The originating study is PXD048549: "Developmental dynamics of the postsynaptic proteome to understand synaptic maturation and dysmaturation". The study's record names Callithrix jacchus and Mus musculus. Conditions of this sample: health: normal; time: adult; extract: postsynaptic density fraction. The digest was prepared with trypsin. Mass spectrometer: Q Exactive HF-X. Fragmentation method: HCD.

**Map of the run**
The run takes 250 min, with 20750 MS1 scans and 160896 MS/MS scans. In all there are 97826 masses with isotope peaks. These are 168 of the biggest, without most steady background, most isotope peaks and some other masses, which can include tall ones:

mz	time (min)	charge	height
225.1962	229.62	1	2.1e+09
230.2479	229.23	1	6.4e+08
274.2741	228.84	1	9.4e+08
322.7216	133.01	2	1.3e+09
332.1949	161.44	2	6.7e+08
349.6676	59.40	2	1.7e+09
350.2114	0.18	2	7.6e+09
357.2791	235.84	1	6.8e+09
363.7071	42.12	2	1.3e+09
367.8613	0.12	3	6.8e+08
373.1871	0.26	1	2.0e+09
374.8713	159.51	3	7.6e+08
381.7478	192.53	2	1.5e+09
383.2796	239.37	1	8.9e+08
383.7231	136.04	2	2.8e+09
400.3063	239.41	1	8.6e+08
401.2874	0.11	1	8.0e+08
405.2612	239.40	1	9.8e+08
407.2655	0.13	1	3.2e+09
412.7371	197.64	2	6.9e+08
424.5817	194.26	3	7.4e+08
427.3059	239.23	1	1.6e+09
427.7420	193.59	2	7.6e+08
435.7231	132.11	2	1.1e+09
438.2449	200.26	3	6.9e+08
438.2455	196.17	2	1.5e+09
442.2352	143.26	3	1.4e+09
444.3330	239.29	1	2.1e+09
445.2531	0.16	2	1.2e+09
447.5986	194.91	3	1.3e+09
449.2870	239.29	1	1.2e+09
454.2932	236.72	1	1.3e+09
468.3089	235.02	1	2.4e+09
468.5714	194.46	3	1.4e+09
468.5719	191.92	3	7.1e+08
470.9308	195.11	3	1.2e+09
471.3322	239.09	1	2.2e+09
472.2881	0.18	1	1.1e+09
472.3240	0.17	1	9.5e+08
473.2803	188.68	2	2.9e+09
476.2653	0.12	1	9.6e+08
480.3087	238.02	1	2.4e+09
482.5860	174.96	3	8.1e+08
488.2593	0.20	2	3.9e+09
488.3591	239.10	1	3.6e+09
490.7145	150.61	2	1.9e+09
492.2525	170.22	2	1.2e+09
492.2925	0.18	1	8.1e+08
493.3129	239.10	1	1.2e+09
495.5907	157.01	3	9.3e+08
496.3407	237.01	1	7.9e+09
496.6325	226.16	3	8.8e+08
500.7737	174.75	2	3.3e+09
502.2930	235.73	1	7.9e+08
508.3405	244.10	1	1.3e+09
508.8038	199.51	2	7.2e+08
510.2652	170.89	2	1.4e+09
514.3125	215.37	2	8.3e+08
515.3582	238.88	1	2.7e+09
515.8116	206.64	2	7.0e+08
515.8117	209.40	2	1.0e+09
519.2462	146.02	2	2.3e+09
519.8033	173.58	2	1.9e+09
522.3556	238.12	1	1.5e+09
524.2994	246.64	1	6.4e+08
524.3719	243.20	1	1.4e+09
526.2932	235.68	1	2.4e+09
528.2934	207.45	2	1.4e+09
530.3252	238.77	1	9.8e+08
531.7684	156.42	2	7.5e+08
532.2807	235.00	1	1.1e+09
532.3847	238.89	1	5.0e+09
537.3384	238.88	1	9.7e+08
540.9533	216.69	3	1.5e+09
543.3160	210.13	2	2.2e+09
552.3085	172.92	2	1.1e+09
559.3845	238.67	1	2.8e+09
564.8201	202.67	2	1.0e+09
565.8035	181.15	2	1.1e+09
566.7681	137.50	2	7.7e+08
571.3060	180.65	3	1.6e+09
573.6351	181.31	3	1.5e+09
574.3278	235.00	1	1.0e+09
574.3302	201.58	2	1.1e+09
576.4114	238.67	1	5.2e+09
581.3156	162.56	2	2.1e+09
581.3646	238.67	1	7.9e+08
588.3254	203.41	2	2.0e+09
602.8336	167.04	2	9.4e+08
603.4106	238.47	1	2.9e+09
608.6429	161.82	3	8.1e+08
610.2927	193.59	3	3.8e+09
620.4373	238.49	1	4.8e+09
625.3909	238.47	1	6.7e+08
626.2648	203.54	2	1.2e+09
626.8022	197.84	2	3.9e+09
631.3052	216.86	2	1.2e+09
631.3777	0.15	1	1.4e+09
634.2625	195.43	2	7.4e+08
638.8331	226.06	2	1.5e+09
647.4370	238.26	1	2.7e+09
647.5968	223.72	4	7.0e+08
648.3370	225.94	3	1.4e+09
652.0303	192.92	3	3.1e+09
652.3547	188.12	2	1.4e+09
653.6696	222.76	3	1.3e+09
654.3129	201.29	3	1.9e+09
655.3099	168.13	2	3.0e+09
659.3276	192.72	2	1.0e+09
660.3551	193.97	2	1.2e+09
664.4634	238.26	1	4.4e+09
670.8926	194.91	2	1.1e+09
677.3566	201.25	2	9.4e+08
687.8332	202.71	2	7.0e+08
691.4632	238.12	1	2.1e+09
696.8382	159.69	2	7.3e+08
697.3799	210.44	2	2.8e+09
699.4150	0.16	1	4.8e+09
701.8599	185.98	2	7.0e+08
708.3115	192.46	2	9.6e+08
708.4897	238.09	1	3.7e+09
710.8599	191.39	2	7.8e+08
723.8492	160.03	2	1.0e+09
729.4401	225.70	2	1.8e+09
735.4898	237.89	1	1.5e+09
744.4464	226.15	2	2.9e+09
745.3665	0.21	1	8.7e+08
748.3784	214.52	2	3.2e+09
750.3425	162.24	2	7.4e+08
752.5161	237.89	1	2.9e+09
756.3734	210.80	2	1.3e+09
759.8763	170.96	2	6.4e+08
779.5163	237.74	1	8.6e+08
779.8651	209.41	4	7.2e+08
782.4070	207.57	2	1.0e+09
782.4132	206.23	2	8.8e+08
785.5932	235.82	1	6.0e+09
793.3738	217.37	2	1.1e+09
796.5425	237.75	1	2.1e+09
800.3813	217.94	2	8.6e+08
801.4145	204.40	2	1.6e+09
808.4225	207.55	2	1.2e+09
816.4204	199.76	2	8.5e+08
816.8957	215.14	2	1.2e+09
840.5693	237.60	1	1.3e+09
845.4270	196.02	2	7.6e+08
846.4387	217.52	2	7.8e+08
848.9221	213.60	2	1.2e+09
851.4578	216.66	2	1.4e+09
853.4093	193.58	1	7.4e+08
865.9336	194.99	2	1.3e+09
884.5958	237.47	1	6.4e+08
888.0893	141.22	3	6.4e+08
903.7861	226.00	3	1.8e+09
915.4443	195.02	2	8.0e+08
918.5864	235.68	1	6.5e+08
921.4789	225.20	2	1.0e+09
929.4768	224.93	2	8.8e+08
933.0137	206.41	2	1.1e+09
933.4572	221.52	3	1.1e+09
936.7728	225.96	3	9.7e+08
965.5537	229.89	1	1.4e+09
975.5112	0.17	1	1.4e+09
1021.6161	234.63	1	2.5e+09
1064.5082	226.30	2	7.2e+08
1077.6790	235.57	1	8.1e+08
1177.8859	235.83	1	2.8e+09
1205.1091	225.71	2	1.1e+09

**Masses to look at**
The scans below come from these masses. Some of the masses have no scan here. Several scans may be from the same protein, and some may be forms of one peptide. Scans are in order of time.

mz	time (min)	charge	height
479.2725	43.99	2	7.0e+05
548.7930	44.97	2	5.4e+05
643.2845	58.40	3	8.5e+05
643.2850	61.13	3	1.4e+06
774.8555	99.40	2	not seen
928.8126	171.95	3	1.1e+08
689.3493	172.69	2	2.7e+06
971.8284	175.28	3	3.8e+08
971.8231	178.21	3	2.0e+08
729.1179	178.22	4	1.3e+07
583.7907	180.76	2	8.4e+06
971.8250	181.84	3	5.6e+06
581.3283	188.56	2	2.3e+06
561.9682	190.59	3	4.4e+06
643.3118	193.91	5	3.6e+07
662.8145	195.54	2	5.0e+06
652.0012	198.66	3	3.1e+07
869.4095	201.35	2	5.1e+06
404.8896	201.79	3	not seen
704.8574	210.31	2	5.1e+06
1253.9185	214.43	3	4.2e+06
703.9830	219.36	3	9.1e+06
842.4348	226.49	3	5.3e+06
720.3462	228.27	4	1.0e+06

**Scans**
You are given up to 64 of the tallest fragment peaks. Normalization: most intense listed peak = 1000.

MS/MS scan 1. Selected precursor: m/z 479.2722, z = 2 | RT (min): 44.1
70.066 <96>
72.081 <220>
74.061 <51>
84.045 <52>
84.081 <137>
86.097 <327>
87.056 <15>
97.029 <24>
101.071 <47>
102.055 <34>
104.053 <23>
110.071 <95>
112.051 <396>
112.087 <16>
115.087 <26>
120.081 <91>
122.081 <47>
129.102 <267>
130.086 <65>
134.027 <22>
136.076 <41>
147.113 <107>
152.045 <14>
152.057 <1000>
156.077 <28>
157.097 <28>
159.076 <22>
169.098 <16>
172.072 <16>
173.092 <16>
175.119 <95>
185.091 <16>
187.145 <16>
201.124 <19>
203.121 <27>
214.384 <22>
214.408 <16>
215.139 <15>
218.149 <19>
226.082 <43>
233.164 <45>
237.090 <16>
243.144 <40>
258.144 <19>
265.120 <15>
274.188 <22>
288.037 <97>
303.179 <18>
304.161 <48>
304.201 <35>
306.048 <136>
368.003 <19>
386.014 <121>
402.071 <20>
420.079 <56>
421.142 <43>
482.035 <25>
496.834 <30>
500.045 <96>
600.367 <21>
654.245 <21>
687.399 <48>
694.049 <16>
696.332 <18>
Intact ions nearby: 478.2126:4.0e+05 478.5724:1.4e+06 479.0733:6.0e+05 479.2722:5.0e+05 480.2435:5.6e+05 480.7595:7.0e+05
Interpretation: GGGVSPALTAK
ID confidence: 99%
Also possible: none found
From: Formin-2 (FMN2, A0A8I3W8D6)
Ions assigned: imm. P at 70.07 | imm. V at 72.08 | imm. T at 74.06 | imm. K-17 at 84.08 | imm. L/I at 86.10 | a2 at 87.06 | y1-18 at 129.10 | y1-17 at 130.09 | y1 at 147.11 | b3 at 172.07 | y2-17 at 201.12 | y2 at 218.15 | y6 at 600.37 | y7 at 687.40

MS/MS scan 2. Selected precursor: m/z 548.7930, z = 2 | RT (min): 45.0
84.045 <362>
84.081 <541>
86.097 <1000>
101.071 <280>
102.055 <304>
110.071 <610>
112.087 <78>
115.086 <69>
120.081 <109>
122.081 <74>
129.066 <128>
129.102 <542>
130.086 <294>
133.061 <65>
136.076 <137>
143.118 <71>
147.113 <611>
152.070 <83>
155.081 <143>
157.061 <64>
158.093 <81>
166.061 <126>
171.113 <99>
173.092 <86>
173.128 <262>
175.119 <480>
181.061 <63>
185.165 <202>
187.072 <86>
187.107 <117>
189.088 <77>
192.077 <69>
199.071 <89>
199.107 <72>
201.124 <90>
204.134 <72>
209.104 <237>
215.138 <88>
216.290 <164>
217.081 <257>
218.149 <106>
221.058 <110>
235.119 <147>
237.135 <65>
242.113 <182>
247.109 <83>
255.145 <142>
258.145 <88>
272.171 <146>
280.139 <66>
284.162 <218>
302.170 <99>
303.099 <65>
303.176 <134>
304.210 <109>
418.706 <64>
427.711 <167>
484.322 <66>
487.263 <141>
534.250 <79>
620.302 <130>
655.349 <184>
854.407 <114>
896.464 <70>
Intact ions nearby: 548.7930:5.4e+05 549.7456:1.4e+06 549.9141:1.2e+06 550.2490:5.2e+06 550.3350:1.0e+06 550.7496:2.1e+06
Interpretation: SLPGSPAPSQR
ID confidence: 60%
Also possible: none found
From: Formin-2 (FMN2, A0A8I3W8D6), if the peptide is right
Ions assigned: imm. Q-17 at 84.05 | imm. L/I at 86.10 | imm. Q at 101.07 | imm. R-17 at 112.09 | y1-17 at 158.09 | a2 at 173.13 | y1 at 175.12 | b2 at 201.12 | int(PGS) at 242.11 | y2 at 303.18 | y4 at 487.26 | y6 at 655.35 | y9 at 896.46

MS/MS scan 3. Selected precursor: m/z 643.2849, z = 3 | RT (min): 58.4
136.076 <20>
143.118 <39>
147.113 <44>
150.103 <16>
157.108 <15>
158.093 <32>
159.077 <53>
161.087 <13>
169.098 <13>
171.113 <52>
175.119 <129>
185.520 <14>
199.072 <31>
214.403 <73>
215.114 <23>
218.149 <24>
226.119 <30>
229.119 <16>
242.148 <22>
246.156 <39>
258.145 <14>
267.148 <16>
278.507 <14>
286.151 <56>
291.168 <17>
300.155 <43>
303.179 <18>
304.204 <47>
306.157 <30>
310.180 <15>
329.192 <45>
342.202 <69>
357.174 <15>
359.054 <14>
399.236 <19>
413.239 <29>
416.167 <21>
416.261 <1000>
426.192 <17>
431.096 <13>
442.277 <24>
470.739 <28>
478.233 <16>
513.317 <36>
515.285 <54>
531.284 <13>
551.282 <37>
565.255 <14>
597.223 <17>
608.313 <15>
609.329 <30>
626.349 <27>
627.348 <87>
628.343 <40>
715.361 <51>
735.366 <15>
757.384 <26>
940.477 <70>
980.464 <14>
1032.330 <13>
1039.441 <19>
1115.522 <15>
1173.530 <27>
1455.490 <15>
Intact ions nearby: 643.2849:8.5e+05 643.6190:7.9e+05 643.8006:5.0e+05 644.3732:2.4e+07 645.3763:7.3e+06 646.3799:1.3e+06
Interpretation: SAGDASHESGGGGTEDALGPR
ID confidence: 90%
Also possible: none found
From: Formin-2 (FMN2, A0A8I3W8D6)
Ions assigned: y1-18 at 157.11 | y1-17 at 158.09 | b2 at 159.08 | y1 at 175.12 | y6-17^2+ at 306.16 | y3 at 329.19 | y4 at 442.28 | y10-17^2+ at 478.23 | y5 at 513.32 | y6 at 628.34 | y7 at 757.38

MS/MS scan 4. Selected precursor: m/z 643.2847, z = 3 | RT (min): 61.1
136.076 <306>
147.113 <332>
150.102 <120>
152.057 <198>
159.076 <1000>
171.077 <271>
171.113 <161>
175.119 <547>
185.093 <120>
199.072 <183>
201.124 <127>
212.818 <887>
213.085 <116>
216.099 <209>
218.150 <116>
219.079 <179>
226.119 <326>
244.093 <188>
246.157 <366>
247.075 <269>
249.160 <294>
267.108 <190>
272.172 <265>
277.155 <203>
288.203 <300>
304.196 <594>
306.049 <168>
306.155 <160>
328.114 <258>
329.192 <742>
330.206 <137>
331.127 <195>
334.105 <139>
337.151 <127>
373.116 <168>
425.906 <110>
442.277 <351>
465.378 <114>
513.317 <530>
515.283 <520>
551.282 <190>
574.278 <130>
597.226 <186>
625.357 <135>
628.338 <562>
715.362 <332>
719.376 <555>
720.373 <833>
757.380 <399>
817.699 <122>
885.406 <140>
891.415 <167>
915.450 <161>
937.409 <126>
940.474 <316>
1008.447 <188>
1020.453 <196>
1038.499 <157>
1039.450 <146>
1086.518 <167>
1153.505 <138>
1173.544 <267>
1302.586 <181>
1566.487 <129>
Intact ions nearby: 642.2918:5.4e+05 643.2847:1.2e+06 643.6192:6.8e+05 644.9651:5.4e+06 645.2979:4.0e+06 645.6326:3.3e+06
The same precursor as scan 3, but 3 min later. The peaks in common include scan 3's b2, y1, y3, y4, y5, y6 and y7.
Interpretation: SAGDASHESGGGGTEDALGPR
ID confidence: 99%
Also possible: none found
From: Formin-2 (FMN2, A0A8I3W8D6)
Ions assigned: b2 at 159.08 | y1 at 175.12 | b3 at 216.10 | int(AGD) at 244.09 | y2 at 272.17 | y3 at 329.19 | b4 at 331.13 | y4 at 442.28 | y5 at 513.32 | y6 at 628.34 | y7 at 757.38 | y19^2+ at 885.41 | y9 at 915.45 | y12 at 1086.52 | y13 at 1173.54 | y14 at 1302.59

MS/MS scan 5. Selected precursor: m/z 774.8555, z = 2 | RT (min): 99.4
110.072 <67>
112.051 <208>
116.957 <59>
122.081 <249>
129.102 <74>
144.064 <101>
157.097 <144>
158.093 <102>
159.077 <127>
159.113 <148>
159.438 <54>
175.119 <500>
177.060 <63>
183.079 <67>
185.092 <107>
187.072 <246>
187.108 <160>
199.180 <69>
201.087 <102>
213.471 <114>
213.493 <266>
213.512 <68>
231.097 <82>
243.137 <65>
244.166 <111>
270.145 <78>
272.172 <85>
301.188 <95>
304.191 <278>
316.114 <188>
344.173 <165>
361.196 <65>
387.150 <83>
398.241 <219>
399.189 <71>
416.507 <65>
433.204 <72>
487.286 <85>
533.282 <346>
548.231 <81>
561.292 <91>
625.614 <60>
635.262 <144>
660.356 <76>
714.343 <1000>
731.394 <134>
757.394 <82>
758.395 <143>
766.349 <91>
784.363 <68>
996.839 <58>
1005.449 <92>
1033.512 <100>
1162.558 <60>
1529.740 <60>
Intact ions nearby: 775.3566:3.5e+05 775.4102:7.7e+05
Interpretation: DAEAESQSAVSETPK
ID confidence: 99%
Also possible: none found
From: Formin-2 (FMN2, A0A8I3W8D6)
Ions assigned: y1-18 at 129.10 | a2 at 159.08 | b2 at 187.07 | y2 at 244.17 | b3 at 316.11 | b4 at 387.15 | y5 at 561.29 | y6 at 660.36 | y7 at 731.39 | precursor-17^2+ at 766.35 | y10 at 1033.51 | y11 at 1162.56

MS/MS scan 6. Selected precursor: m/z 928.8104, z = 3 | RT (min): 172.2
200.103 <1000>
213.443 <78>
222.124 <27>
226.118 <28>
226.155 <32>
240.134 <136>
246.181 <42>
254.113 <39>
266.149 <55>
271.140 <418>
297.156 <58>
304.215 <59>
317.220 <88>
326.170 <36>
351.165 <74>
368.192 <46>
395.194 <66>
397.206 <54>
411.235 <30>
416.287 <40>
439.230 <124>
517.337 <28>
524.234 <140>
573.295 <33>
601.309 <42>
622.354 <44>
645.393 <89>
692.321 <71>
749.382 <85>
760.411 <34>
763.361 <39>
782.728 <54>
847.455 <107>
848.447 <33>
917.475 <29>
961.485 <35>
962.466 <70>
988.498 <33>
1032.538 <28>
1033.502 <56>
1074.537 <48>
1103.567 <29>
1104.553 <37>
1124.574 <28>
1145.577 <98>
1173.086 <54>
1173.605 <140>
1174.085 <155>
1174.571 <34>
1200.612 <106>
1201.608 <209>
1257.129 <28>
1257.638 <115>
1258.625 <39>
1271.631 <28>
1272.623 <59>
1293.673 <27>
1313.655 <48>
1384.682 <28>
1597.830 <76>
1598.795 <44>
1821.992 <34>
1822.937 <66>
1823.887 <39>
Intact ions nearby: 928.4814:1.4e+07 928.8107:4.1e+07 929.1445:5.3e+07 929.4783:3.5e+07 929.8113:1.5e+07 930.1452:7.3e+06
Interpretation: AQAPAPPAEEPKPVEAPAAN(deam)SDQTVAVK
ID confidence: 85%
Also possible: none found
From: Brain acid soluble protein 1 (BASP1, F6PRD3)
Ions assigned: b2 at 200.10 | int(PK) at 226.16 | int(APA) at 240.13 | y2 at 246.18 | b3-17 at 254.11 | int(PAP) at 266.15 | b3 at 271.14 | int(QAP) at 297.16 | y3 at 317.22 | int(PVE) at 326.17 | b4-17 at 351.17 | b4 at 368.19 | int(PPAE) at 395.19 | int(PVEA) at 397.21 | a5 at 411.24 | y4 at 416.29 | b5 at 439.23 | y5 at 517.34 | int(PPAEE) at 524.23 | y12^2+ at 601.31 | int(PKPVEA) at 622.35 | y6 at 645.39 | y7 at 760.41 | y8 at 847.46 | b10 at 962.47 | y10 at 1033.50 | y11 at 1104.55 | y23^2+ at 1173.61 | y24-17^2+ at 1200.61 | y12 at 1201.61 | y25^2+ at 1257.64 | b19 at 1822.94

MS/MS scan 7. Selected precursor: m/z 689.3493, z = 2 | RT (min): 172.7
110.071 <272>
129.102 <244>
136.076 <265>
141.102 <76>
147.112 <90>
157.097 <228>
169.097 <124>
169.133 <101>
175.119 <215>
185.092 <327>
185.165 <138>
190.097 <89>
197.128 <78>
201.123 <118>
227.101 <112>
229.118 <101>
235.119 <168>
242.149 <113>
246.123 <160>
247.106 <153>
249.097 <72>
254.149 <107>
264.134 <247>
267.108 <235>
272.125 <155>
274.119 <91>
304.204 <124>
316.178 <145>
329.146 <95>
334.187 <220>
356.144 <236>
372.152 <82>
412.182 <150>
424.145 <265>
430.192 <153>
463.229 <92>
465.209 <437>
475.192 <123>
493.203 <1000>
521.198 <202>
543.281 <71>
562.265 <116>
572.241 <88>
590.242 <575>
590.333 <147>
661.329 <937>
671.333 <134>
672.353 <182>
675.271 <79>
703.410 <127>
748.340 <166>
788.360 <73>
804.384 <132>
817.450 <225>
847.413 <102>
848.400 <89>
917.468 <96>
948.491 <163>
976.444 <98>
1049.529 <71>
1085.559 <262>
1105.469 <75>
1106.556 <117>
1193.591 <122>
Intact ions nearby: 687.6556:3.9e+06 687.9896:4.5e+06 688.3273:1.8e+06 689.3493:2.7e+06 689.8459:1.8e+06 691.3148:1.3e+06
Interpretation: QYPALDAEVASGR with an M+1 precursor
ID confidence: 70%
Also possible: none found
From: Formin-2 (FMN2, A0A8I3W8D6), if the peptide is right
Ions assigned: imm. Y at 136.08 | y1 at 175.12 | a2 at 264.13 | b2-18 at 274.12 | b3-17 at 372.15 | y11^2+ at 543.28 | y8 at 804.38 | y9 at 917.47 | y11 at 1085.56

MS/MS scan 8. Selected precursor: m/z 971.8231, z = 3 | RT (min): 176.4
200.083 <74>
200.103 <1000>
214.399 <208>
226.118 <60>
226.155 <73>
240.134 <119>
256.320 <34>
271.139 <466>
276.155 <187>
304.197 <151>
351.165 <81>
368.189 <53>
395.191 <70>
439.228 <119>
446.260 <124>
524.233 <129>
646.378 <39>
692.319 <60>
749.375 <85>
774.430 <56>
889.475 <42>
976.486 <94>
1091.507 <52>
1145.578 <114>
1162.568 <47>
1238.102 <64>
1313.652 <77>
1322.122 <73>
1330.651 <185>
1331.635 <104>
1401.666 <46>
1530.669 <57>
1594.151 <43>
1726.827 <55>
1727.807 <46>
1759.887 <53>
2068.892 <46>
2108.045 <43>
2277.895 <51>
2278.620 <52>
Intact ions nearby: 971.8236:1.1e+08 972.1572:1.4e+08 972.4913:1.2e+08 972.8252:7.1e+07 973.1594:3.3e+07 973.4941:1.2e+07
Against scan 6, the neutral mass is about 129.04 Da heavier. Recurring here: that scan's b2, b3, b4 and b5. Moved by the same mass: that scan's y3 to 446.26 (y4 here), y5 to 646.38 (y6 here), y6 to 774.43 (y7 here), y8 to 976.49 (y9 here), y12 to 1330.65 (y13 here).
Interpretation: AQAPAPPAEEPKPVEAPAAN(deam)SDQTVAVKE
ID confidence: 98%
Also possible: none found
From: Brain acid soluble protein 1 (BASP1, F6PRD3)
Ions assigned: b2 at 200.10 | int(PK) at 226.16 | int(APA) at 240.13 | b3 at 271.14 | y2 at 276.16 | b4-17 at 351.17 | b4 at 368.19 | int(PPAE) at 395.19 | b5 at 439.23 | y4 at 446.26 | int(PPAEE) at 524.23 | y6 at 646.38 | y7 at 774.43 | y8 at 889.48 | y9 at 976.49 | y10 at 1091.51 | y11 at 1162.57 | y24^2+ at 1238.10 | y26-17^2+ at 1313.65 | y13 at 1330.65 | y14 at 1401.67 | y17 at 1726.83

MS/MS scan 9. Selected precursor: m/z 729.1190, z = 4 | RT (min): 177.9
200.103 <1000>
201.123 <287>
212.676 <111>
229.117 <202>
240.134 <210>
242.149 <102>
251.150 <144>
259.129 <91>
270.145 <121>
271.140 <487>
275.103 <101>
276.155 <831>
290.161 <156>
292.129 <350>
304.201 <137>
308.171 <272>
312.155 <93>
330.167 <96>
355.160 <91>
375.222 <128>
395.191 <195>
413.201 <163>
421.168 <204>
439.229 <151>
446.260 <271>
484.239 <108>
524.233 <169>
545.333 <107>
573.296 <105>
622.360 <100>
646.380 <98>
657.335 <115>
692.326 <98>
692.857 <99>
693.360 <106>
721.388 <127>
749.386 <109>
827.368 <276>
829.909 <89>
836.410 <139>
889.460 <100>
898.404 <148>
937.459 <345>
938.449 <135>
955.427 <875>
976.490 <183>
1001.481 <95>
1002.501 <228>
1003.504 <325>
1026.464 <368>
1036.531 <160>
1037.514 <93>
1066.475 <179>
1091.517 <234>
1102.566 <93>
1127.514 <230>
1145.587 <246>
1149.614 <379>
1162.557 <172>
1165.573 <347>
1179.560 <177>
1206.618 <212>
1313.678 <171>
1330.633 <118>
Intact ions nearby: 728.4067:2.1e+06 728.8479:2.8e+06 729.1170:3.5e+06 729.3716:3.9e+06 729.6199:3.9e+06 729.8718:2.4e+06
Same neutral mass as scan 8, in a different charge state, but 2 min later. Recurring here: that scan's b5, y2, y4, y6, y8, y9, y10 and y11.
Interpretation: AQAPAPPAEEPKPVEAPAAN(deam)SDQTVAVKE
ID confidence: 90%
Also possible: none found
From: Brain acid soluble protein 1 (BASP1, F6PRD3)
Ions assigned: b2 at 200.10 | int(APA) at 240.13 | y2-17 at 259.13 | b3 at 271.14 | y2 at 276.16 | int(PAAN(deam)) at 355.16 | y3 at 375.22 | int(PPAE) at 395.19 | b5 at 439.23 | y4 at 446.26 | int(EEPK) at 484.24 | int(PPAEE) at 524.23 | y5 at 545.33 | y6 at 646.38 | y8 at 889.46 | y9 at 976.49 | y10 at 1091.52 | y11 at 1162.56

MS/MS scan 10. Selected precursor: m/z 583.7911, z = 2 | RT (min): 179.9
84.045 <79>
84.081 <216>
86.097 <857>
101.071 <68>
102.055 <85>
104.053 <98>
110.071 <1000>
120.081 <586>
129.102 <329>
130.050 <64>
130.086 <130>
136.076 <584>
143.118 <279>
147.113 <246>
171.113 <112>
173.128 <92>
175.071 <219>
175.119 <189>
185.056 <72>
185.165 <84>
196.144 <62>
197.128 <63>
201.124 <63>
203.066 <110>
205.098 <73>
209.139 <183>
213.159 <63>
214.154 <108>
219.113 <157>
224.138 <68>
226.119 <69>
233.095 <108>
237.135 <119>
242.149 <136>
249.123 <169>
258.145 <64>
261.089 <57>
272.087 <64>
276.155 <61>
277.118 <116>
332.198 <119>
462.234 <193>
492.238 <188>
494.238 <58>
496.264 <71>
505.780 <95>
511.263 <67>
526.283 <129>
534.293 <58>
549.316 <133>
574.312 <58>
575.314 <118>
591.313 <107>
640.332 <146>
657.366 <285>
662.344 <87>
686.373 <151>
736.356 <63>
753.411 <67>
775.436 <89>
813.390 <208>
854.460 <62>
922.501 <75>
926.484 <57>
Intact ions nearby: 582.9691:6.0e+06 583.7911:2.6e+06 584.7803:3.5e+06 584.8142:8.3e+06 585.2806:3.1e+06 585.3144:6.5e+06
Interpretation: DSSTSLIWEK with an M+1 precursor
ID confidence: 95%
Also possible: none found
From: Formin-2 (FMN2, A0A8I3W8D6)
Ions assigned: imm. E-18 at 84.05 | imm. K-17 at 84.08 | imm. L/I at 86.10 | imm. E at 102.06 | y1-18 at 129.10 | y1-17 at 130.09 | y1 at 147.11 | a2 at 175.07 | b2-18 at 185.06 | b2 at 203.07 | y2-18 at 258.15 | b3-18 at 272.09 | y2 at 276.16 | y3 at 462.23 | y4 at 575.31 | y6 at 775.44

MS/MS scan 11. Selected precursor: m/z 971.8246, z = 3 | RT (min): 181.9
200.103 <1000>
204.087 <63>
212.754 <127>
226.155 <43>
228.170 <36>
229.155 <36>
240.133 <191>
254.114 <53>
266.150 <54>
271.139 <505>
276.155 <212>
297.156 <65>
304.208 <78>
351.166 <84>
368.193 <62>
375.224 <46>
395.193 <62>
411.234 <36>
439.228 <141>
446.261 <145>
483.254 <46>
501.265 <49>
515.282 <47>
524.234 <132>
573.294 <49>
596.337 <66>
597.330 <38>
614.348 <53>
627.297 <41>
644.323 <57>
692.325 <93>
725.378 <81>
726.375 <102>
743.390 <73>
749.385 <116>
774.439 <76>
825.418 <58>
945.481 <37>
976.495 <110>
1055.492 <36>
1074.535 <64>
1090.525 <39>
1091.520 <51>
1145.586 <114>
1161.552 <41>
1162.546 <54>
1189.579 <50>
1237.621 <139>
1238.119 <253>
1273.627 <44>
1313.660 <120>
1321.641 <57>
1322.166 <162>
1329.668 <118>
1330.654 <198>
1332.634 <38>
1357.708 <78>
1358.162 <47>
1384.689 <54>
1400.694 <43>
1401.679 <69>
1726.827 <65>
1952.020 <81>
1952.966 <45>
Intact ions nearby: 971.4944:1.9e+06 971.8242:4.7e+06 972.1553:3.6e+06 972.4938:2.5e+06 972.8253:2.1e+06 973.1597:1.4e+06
The same precursor as scan 8, but 5 min later. Recurring here: that scan's y7, y9, y10, y11, y13, y14, y17 and y24^2+.
Interpretation: AQAPAPPAEEPKPVEAPAAN(deam)SDQTVAVKE
ID confidence: 98%
Also possible: none found
From: Brain acid soluble protein 1 (BASP1, F6PRD3)
Ions assigned: b2 at 200.10 | int(PK) at 226.16 | int(VK) at 228.17 | int(APA) at 240.13 | b3-17 at 254.11 | int(PAP) at 266.15 | b3 at 271.14 | y2 at 276.16 | int(QAP) at 297.16 | b4-17 at 351.17 | b4 at 368.19 | y3 at 375.22 | int(PPAE) at 395.19 | a5 at 411.23 | b5 at 439.23 | y4 at 446.26 | int(PPAEE) at 524.23 | y7 at 774.44 | y9 at 976.50 | y10 at 1091.52 | y11 at 1162.55 | y23^2+ at 1189.58 | y24^2+ at 1238.12 | y25^2+ at 1273.63 | y26-17^2+ at 1313.66 | y26^2+ at 1322.17 | y13 at 1330.65 | y14 at 1401.68 | y17 at 1726.83 | y19 at 1952.02

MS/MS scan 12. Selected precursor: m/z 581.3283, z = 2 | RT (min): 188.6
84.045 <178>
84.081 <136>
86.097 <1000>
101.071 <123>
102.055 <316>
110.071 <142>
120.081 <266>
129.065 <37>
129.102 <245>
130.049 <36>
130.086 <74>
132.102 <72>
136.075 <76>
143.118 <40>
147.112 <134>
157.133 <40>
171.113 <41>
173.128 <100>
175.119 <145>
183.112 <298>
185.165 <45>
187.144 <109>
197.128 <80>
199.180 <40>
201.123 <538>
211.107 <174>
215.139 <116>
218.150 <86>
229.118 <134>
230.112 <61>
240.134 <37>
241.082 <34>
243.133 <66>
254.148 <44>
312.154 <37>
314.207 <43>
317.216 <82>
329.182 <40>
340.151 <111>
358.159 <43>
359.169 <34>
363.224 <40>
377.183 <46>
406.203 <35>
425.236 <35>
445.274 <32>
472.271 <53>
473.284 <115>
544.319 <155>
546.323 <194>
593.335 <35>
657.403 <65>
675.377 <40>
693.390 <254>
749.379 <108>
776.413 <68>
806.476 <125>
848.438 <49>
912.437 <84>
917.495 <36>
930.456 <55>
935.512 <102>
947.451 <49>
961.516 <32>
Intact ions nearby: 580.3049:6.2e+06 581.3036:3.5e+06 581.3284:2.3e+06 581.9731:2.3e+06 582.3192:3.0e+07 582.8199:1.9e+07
Interpretation: SLLVTELGSSR
ID confidence: 99%
Also possible: none found
From: Inositol-1-monophosphatase (IMPA1, F6SDQ5)
Ions assigned: imm. E-18 at 84.05 | imm. L/I at 86.10 | imm. E at 102.06 | a2 at 173.13 | y1 at 175.12 | b2-18 at 183.11 | b2 at 201.12 | b3 at 314.21 | y4 at 406.20 | y7 at 749.38 | y8 at 848.44
Probable co-eluting peptide: EVELFTQVAK (2+), giving y1 at 147.11 | y2 at 218.15 | b2 at 229.12 | y3 at 317.22 | b3 at 358.16 | y4 at 445.27 | y5 at 546.32 | y6 at 693.39 | y7 at 806.48 | y8 at 935.51

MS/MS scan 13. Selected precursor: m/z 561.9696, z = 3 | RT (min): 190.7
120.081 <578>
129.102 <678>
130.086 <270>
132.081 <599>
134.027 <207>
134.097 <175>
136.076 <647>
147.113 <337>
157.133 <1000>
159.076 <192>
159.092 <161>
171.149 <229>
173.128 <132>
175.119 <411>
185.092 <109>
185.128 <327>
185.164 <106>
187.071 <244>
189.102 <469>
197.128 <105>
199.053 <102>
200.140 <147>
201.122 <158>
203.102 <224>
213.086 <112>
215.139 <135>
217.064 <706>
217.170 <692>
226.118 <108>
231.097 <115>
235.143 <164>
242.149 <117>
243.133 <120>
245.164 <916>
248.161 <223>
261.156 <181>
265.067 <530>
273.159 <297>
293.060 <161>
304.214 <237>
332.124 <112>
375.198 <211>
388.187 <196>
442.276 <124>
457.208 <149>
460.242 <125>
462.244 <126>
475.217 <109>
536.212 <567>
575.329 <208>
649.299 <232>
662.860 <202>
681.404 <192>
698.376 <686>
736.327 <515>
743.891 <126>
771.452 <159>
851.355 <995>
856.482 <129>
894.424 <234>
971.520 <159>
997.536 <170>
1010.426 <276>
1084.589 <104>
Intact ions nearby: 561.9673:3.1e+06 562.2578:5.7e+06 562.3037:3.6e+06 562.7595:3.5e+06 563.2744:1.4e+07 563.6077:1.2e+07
Interpretation: ALQTGELDSAHSLLTK
ID confidence: 85%
Also possible: none found
From: Formin-2 (FMN2, A0A8I3W8D6)
Ions assigned: y1-18 at 129.10 | y1-17 at 130.09 | y1 at 147.11 | a2 at 157.13 | b2 at 185.13 | y2 at 248.16 | y6-17 at 681.40 | y8 at 856.48 | y9 at 971.52 | y10 at 1084.59

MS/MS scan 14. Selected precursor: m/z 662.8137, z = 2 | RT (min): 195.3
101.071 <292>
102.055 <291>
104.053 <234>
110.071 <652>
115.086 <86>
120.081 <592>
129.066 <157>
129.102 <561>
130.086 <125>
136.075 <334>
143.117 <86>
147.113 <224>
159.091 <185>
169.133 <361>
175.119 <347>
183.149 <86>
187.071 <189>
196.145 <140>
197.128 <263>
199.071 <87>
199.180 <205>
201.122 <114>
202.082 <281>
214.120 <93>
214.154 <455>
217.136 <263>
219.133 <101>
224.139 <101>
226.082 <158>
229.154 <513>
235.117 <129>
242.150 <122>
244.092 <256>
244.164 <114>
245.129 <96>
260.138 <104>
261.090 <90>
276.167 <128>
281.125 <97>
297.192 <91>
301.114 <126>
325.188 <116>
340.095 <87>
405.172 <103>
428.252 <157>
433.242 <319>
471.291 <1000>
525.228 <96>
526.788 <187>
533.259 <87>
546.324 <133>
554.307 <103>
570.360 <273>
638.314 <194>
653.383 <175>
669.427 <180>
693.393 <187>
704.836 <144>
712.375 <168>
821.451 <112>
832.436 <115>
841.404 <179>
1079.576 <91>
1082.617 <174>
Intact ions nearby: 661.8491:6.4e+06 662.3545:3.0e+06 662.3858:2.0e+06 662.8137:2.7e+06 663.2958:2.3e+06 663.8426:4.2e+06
Interpretation: ENMEQFISQAK
ID confidence: 99%
Also possible: none found
From: Formin-2 (FMN2, A0A8I3W8D6)
Ions assigned: imm. Q at 101.07 | a1 at 102.06 | imm. M at 104.05 | imm. F at 120.08 | y1-18 at 129.10 | y1-17 at 130.09 | y1 at 147.11 | y2-17 at 201.12 | b2-18 at 226.08 | b2 at 244.09 | y4 at 433.24 | y5 at 546.32 | y6 at 693.39 | y7 at 821.45

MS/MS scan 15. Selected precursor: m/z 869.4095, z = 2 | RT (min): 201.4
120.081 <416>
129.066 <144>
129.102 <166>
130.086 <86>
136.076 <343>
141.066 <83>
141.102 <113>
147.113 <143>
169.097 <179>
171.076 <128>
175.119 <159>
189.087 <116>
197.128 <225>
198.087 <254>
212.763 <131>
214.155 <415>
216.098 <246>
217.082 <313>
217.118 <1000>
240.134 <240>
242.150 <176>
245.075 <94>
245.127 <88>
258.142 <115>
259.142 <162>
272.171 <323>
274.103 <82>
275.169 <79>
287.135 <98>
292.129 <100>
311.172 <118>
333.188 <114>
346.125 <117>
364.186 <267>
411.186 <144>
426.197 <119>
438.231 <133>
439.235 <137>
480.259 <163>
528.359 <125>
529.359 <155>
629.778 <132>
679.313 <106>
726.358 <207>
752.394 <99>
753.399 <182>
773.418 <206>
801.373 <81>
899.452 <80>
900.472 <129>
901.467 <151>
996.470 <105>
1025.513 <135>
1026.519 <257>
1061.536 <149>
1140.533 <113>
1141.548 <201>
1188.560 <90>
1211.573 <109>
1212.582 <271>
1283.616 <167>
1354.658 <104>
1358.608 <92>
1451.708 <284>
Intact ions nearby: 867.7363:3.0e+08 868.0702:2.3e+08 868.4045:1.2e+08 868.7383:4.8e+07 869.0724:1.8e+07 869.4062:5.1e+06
Interpretation: ASGAPAAADGFQN(deam)VFTGR
ID confidence: 80%
Also possible: ASGAPAAADGFQ(deam)NVFTGR 10%
From: Formin-2 (FMN2, A0A8I3W8D6)
Ions assigned (best match): imm. F at 120.08 | b2-18 at 141.07 | y1 at 175.12 | b3-18 at 198.09 | b3 at 216.10 | a4 at 259.14 | b4 at 287.14 | y3 at 333.19 | y4 at 480.26 | y14^2+ at 726.36 | y9 at 1026.52 | y10 at 1141.55 | y11 at 1212.58 | y12 at 1283.62 | y13 at 1354.66 | y14 at 1451.71

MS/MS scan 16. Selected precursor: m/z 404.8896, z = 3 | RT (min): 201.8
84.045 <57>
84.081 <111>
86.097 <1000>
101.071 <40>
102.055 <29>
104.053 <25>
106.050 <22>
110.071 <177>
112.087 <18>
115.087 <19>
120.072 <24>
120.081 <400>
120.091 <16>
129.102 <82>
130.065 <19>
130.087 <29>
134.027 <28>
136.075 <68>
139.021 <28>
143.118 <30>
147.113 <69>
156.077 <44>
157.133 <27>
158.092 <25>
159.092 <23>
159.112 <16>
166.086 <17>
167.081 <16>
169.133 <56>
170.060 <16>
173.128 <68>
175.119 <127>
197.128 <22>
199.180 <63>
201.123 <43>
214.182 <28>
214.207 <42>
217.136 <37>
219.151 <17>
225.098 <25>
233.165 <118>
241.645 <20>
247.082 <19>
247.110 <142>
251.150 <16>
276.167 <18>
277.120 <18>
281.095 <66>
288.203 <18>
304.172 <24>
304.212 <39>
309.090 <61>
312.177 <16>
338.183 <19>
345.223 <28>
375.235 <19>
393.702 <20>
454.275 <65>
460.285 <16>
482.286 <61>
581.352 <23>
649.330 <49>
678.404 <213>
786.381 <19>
Interpretation: LFC(cm)IPVHGIR
ID confidence: 99%
Also possible: none found
From: Inositol-1-monophosphatase (IMPA1, F6SDQ5)
Ions assigned: imm. L/I at 86.10 | imm. H at 110.07 | imm. R-17 at 112.09 | imm. F at 120.08 | y1-17 at 158.09 | int(PV-28) at 169.13 | y1 at 175.12 | int(PV) at 197.13 | a2 at 233.17 | y4^2+ at 241.65 | int(FC(cm)-28) at 281.10 | y2 at 288.20 | int(FC(cm)) at 309.09 | y3 at 345.22 | y4 at 482.29 | y5 at 581.35 | y6 at 678.40

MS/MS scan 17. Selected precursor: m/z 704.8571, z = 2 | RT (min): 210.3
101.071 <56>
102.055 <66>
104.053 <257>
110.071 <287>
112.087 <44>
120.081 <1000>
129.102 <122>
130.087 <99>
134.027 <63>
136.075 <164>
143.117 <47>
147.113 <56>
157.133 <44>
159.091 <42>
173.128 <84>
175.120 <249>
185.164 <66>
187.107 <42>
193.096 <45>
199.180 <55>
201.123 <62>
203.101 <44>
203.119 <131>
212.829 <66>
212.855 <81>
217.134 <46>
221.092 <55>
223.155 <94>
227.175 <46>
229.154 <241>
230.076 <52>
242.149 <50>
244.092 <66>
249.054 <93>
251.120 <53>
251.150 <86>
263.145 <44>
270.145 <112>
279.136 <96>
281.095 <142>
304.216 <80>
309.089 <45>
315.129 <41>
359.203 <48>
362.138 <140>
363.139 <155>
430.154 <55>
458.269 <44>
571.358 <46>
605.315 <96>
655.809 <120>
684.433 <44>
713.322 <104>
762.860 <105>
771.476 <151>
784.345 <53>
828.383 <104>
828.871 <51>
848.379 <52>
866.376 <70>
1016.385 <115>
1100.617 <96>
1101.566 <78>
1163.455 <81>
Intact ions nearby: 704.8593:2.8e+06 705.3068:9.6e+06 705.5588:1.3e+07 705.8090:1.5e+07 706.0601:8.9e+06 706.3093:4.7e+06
Interpretation: FC(cm)SEISLIVSPR
ID confidence: 90%
Also possible: none found
From: Formin-2 (FMN2, A0A8I3W8D6)
Ions assigned: imm. E at 102.06 | imm. R-17 at 112.09 | imm. F at 120.08 | y1 at 175.12 | a2 at 281.10 | b2 at 309.09 | y3 at 359.20 | y4 at 458.27 | y5 at 571.36 | y6 at 684.43 | y7 at 771.48 | y10 at 1100.62

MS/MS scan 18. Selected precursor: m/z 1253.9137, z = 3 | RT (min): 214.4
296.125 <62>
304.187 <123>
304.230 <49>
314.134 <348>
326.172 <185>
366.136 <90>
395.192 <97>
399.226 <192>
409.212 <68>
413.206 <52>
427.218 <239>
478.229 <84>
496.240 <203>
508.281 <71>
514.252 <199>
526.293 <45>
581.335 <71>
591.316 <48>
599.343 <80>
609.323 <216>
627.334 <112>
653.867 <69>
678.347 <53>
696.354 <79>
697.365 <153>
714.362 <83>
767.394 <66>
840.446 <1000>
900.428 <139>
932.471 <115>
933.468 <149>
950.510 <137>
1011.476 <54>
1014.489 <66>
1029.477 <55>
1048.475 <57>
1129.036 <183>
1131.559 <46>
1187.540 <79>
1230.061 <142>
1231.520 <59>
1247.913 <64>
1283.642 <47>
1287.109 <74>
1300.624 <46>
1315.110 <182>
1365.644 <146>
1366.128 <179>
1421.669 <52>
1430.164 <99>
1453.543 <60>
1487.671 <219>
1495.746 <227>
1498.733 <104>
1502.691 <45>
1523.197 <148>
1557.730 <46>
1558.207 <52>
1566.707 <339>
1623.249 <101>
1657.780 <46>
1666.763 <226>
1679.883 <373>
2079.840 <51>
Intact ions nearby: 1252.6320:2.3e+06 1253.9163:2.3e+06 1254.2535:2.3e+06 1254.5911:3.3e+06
Interpretation: TPDLSLSADETGLSDTEC(cm)ADPFEVTRPGVPGPAEAR with an M+1 precursor
ID confidence: 80%
Also possible: PTDLSLSADETGLSDTEC(cm)ADPFEVTRPGVPGPAEAR with an M+1 precursor 5%
From: Formin-2 (FMN2, A0A8I3W8D6), if the peptide is right
Ions assigned (best match): b3-18 at 296.13 | b3 at 314.13 | int(PDL) at 326.17 | a4 at 399.23 | b4-18 at 409.21 | int(PDLS) at 413.21 | b4 at 427.22 | b5-18 at 496.24 | b5 at 514.25 | a6 at 599.34 | b6-18 at 609.32 | b6 at 627.33 | y13^2+ at 653.87 | b7-18 at 696.35 | y7 at 697.37 | b7 at 714.36 | b8-18 at 767.39 | y16^2+ at 840.45 | b9 at 900.43 | y18^2+ at 933.47 | y10 at 950.51 | b10-18 at 1011.48 | b10 at 1029.48 | y21^2+ at 1129.04 | b12 at 1187.54 | y23^2+ at 1230.06 | precursor-17^3+ at 1247.91 | b13 at 1300.62 | y25^2+ at 1315.11 | y26^2+ at 1365.64 | y27^2+ at 1430.16 | y28^2+ at 1487.67 | b15 at 1502.69 | y29^2+ at 1523.20 | y30-17^2+ at 1558.21 | y30^2+ at 1566.71 | y31^2+ at 1623.25 | y32-18^2+ at 1657.78 | y32^2+ at 1666.76 | y16 at 1679.88 | b20 at 2079.84

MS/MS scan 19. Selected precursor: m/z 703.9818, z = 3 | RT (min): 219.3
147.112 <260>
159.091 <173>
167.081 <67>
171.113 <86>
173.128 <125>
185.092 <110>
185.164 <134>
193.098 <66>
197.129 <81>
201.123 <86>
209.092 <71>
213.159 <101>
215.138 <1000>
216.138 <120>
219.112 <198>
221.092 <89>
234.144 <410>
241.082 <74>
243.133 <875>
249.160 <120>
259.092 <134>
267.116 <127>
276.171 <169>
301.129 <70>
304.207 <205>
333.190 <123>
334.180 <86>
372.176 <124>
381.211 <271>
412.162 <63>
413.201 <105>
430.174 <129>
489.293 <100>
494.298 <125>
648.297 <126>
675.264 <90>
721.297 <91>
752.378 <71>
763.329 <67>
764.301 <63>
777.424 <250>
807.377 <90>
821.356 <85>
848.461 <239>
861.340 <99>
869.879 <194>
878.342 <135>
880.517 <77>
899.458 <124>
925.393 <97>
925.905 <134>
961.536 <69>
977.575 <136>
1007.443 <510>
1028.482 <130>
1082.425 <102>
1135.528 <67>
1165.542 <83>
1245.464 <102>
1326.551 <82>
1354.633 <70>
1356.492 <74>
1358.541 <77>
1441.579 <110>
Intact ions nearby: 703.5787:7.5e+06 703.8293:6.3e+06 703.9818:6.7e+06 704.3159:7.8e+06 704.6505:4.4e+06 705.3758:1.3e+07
Interpretation: IEEPSIDC(cm)HEFEELFSK
ID confidence: 99%
Also possible: none found
From: Formin-2 (FMN2, A0A8I3W8D6)
Ions assigned: y1 at 147.11 | int(PS-18) at 167.08 | int(SI-28) at 173.13 | int(PS) at 185.09 | int(SI) at 201.12 | a2 at 215.14 | y2-18 at 216.14 | y2 at 234.14 | int(EE-18) at 241.08 | b2 at 243.13 | int(EE) at 259.09 | b3 at 372.18 | y3 at 381.21 | int(PSID) at 413.20 | y4 at 494.30 | y11^2+ at 721.30 | y6 at 752.38 | y13^2+ at 821.36 | y14^2+ at 869.88 | y7 at 899.46 | y15-18^2+ at 925.39 | y15-17^2+ at 925.91 | y8 at 1028.48 | b9 at 1082.43 | y9 at 1165.54 | y10 at 1326.55 | b11 at 1358.54 | y11 at 1441.58

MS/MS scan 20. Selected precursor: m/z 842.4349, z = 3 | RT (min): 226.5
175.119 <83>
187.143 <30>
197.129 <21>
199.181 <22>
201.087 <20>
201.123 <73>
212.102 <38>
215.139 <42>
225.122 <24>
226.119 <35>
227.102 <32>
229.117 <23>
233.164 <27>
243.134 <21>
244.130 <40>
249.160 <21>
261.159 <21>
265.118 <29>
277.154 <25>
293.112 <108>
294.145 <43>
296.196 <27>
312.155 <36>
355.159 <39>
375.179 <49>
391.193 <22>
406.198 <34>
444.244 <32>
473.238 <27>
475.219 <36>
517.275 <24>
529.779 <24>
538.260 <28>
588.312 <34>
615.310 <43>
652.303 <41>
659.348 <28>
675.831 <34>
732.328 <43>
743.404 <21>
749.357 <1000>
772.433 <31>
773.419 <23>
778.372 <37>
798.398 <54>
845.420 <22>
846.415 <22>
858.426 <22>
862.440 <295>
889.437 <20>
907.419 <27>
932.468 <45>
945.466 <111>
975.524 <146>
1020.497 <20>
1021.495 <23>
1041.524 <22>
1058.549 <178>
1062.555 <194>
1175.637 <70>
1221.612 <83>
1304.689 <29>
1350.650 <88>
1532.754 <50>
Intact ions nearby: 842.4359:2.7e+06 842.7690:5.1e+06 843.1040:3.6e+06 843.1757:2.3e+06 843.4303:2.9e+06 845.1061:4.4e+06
Interpretation: SLDKPEQFLYELSLIPNFSER
ID confidence: 99%
Also possible: none found
From: Formin-2 (FMN2, A0A8I3W8D6)
Ions assigned: y1 at 175.12 | b2 at 201.12 | int(PN) at 212.10 | int(EL-28) at 215.14 | int(EL-18) at 225.12 | int(PE) at 227.10 | int(LD) at 229.12 | int(FL-28) at 233.16 | int(EL) at 243.13 | int(DK) at 244.13 | int(LY-28) at 249.16 | int(FL) at 261.16 | int(YE-28) at 265.12 | int(LY) at 277.15 | int(YE) at 293.11 | int(PEQ) at 355.16 | y6^2+ at 375.18 | y3 at 391.19 | int(LYE) at 406.20 | b4 at 444.24 | b8^2+ at 473.24 | b9^2+ at 529.78 | y4 at 538.26 | int(PEQFL) at 615.31 | y5 at 652.30 | b11^2+ at 675.83 | y6-17 at 732.33 | y6 at 749.36 | int(PEQFLY) at 778.37 | b7 at 798.40 | y7-17 at 845.42 | y7 at 862.44 | b8 at 945.47 | y8 at 975.52 | y17^2+ at 1041.52 | b9 at 1058.55 | y9 at 1062.56 | y10 at 1175.64 | b10 at 1221.61 | y11 at 1304.69 | b11 at 1350.65 | b13-18 at 1532.75

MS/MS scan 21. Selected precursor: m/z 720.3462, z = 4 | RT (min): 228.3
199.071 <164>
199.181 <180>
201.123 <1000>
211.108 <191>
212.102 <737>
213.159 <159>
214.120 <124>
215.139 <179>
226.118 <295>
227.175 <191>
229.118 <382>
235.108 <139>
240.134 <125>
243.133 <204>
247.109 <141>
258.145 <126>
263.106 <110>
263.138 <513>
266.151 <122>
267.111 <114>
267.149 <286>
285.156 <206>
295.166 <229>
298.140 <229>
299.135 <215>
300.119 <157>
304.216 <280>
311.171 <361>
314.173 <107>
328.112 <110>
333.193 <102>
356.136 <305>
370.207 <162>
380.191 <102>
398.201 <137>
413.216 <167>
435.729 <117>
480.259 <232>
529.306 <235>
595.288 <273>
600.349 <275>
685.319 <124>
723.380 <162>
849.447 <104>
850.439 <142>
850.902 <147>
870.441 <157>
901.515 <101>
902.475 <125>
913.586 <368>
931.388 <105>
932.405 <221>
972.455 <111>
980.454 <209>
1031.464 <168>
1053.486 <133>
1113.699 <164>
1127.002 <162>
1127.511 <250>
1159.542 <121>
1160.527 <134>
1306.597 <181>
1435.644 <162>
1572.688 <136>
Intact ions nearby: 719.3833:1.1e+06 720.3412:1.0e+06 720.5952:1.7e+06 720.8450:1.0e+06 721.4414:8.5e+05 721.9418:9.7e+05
Interpretation: EVSPNVFFSIWHEFSSDFKDFWK
ID confidence: 99%
Also possible: none found
From: Formin-2 (FMN2, A0A8I3W8D6)
Ions assigned: a2 at 201.12 | b2-18 at 211.11 | b2 at 229.12 | b3-18 at 298.14 | int(SPN) at 299.14 | int(PNV) at 311.17 | y2 at 333.19 | int(VSPN) at 398.20 | y6^2+ at 435.73 | y3 at 480.26 | y4 at 595.29 | y5 at 723.38 | y6 at 870.44 | y16^2+ at 1053.49 | y9 at 1159.54 | y10 at 1306.60 | y11 at 1435.64 | y12 at 1572.69

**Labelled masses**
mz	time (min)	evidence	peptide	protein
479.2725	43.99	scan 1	GGGVSPALTAK	FMN2
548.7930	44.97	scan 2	SLPGSPAPSQR (uncertain)	FMN2, if the peptide is right
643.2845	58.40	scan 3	SAGDASHESGGGGTEDALGPR	FMN2
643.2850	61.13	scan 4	SAGDASHESGGGGTEDALGPR	FMN2
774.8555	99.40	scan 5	DAEAESQSAVSETPK	FMN2
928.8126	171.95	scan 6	AQAPAPPAEEPKPVEAPAAN(deam)SDQTVAVK	BASP1
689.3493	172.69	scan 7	QYPALDAEVASGR with an M+1 precursor (uncertain)	FMN2, if the peptide is right
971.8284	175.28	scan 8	AQAPAPPAEEPKPVEAPAAN(deam)SDQTVAVKE	BASP1
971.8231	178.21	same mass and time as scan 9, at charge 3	AQAPAPPAEEPKPVEAPAAN(deam)SDQTVAVKE	BASP1
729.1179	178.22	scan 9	AQAPAPPAEEPKPVEAPAAN(deam)SDQTVAVKE	BASP1
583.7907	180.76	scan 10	DSSTSLIWEK with an M+1 precursor	FMN2
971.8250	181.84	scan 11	AQAPAPPAEEPKPVEAPAAN(deam)SDQTVAVKE	BASP1
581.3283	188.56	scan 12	SLLVTELGSSR	IMPA1
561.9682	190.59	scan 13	ALQTGELDSAHSLLTK	FMN2
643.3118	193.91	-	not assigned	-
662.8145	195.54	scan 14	ENMEQFISQAK	FMN2
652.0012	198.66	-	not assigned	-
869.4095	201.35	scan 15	ASGAPAAADGFQN(deam)VFTGR (site uncertain)	FMN2
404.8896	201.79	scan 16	LFC(cm)IPVHGIR	IMPA1
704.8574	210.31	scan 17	FC(cm)SEISLIVSPR	FMN2
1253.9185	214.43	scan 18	TPDLSLSADETGLSDTEC(cm)ADPFEVTRPGVPGPAEAR with an M+1 precursor (uncertain)	FMN2, if the peptide is right
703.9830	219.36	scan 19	IEEPSIDC(cm)HEFEELFSK	FMN2
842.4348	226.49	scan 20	SLDKPEQFLYELSLIPNFSER	FMN2
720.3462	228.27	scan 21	EVSPNVFFSIWHEFSSDFKDFWK	FMN2

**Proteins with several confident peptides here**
- Scans 1, 3, 4, 5, 10, 13, 14, 15, 17, 19, 20 and 21: 11 peptides of Formin-2 (FMN2, A0A8I3W8D6). These scans cover residues 11-31, 101-116, 505-533, 633-647, 774-785, 1212-1238, 1334-1354, 1515-1525 and 1559-1581 of its 1626 residues. Scans 2, 7 and 18 may belong here too.
- Scans 6, 8, 9 and 11: 2 peptides of Brain acid soluble protein 1 (BASP1, F6PRD3). These scans cover residues 199-227 of its 227 residues.
- Scans 12 and 16: 2 peptides of Inositol-1-monophosphatase (IMPA1, F6SDQ5). These scans cover residues 157-167 and 182-191 of its 277 residues.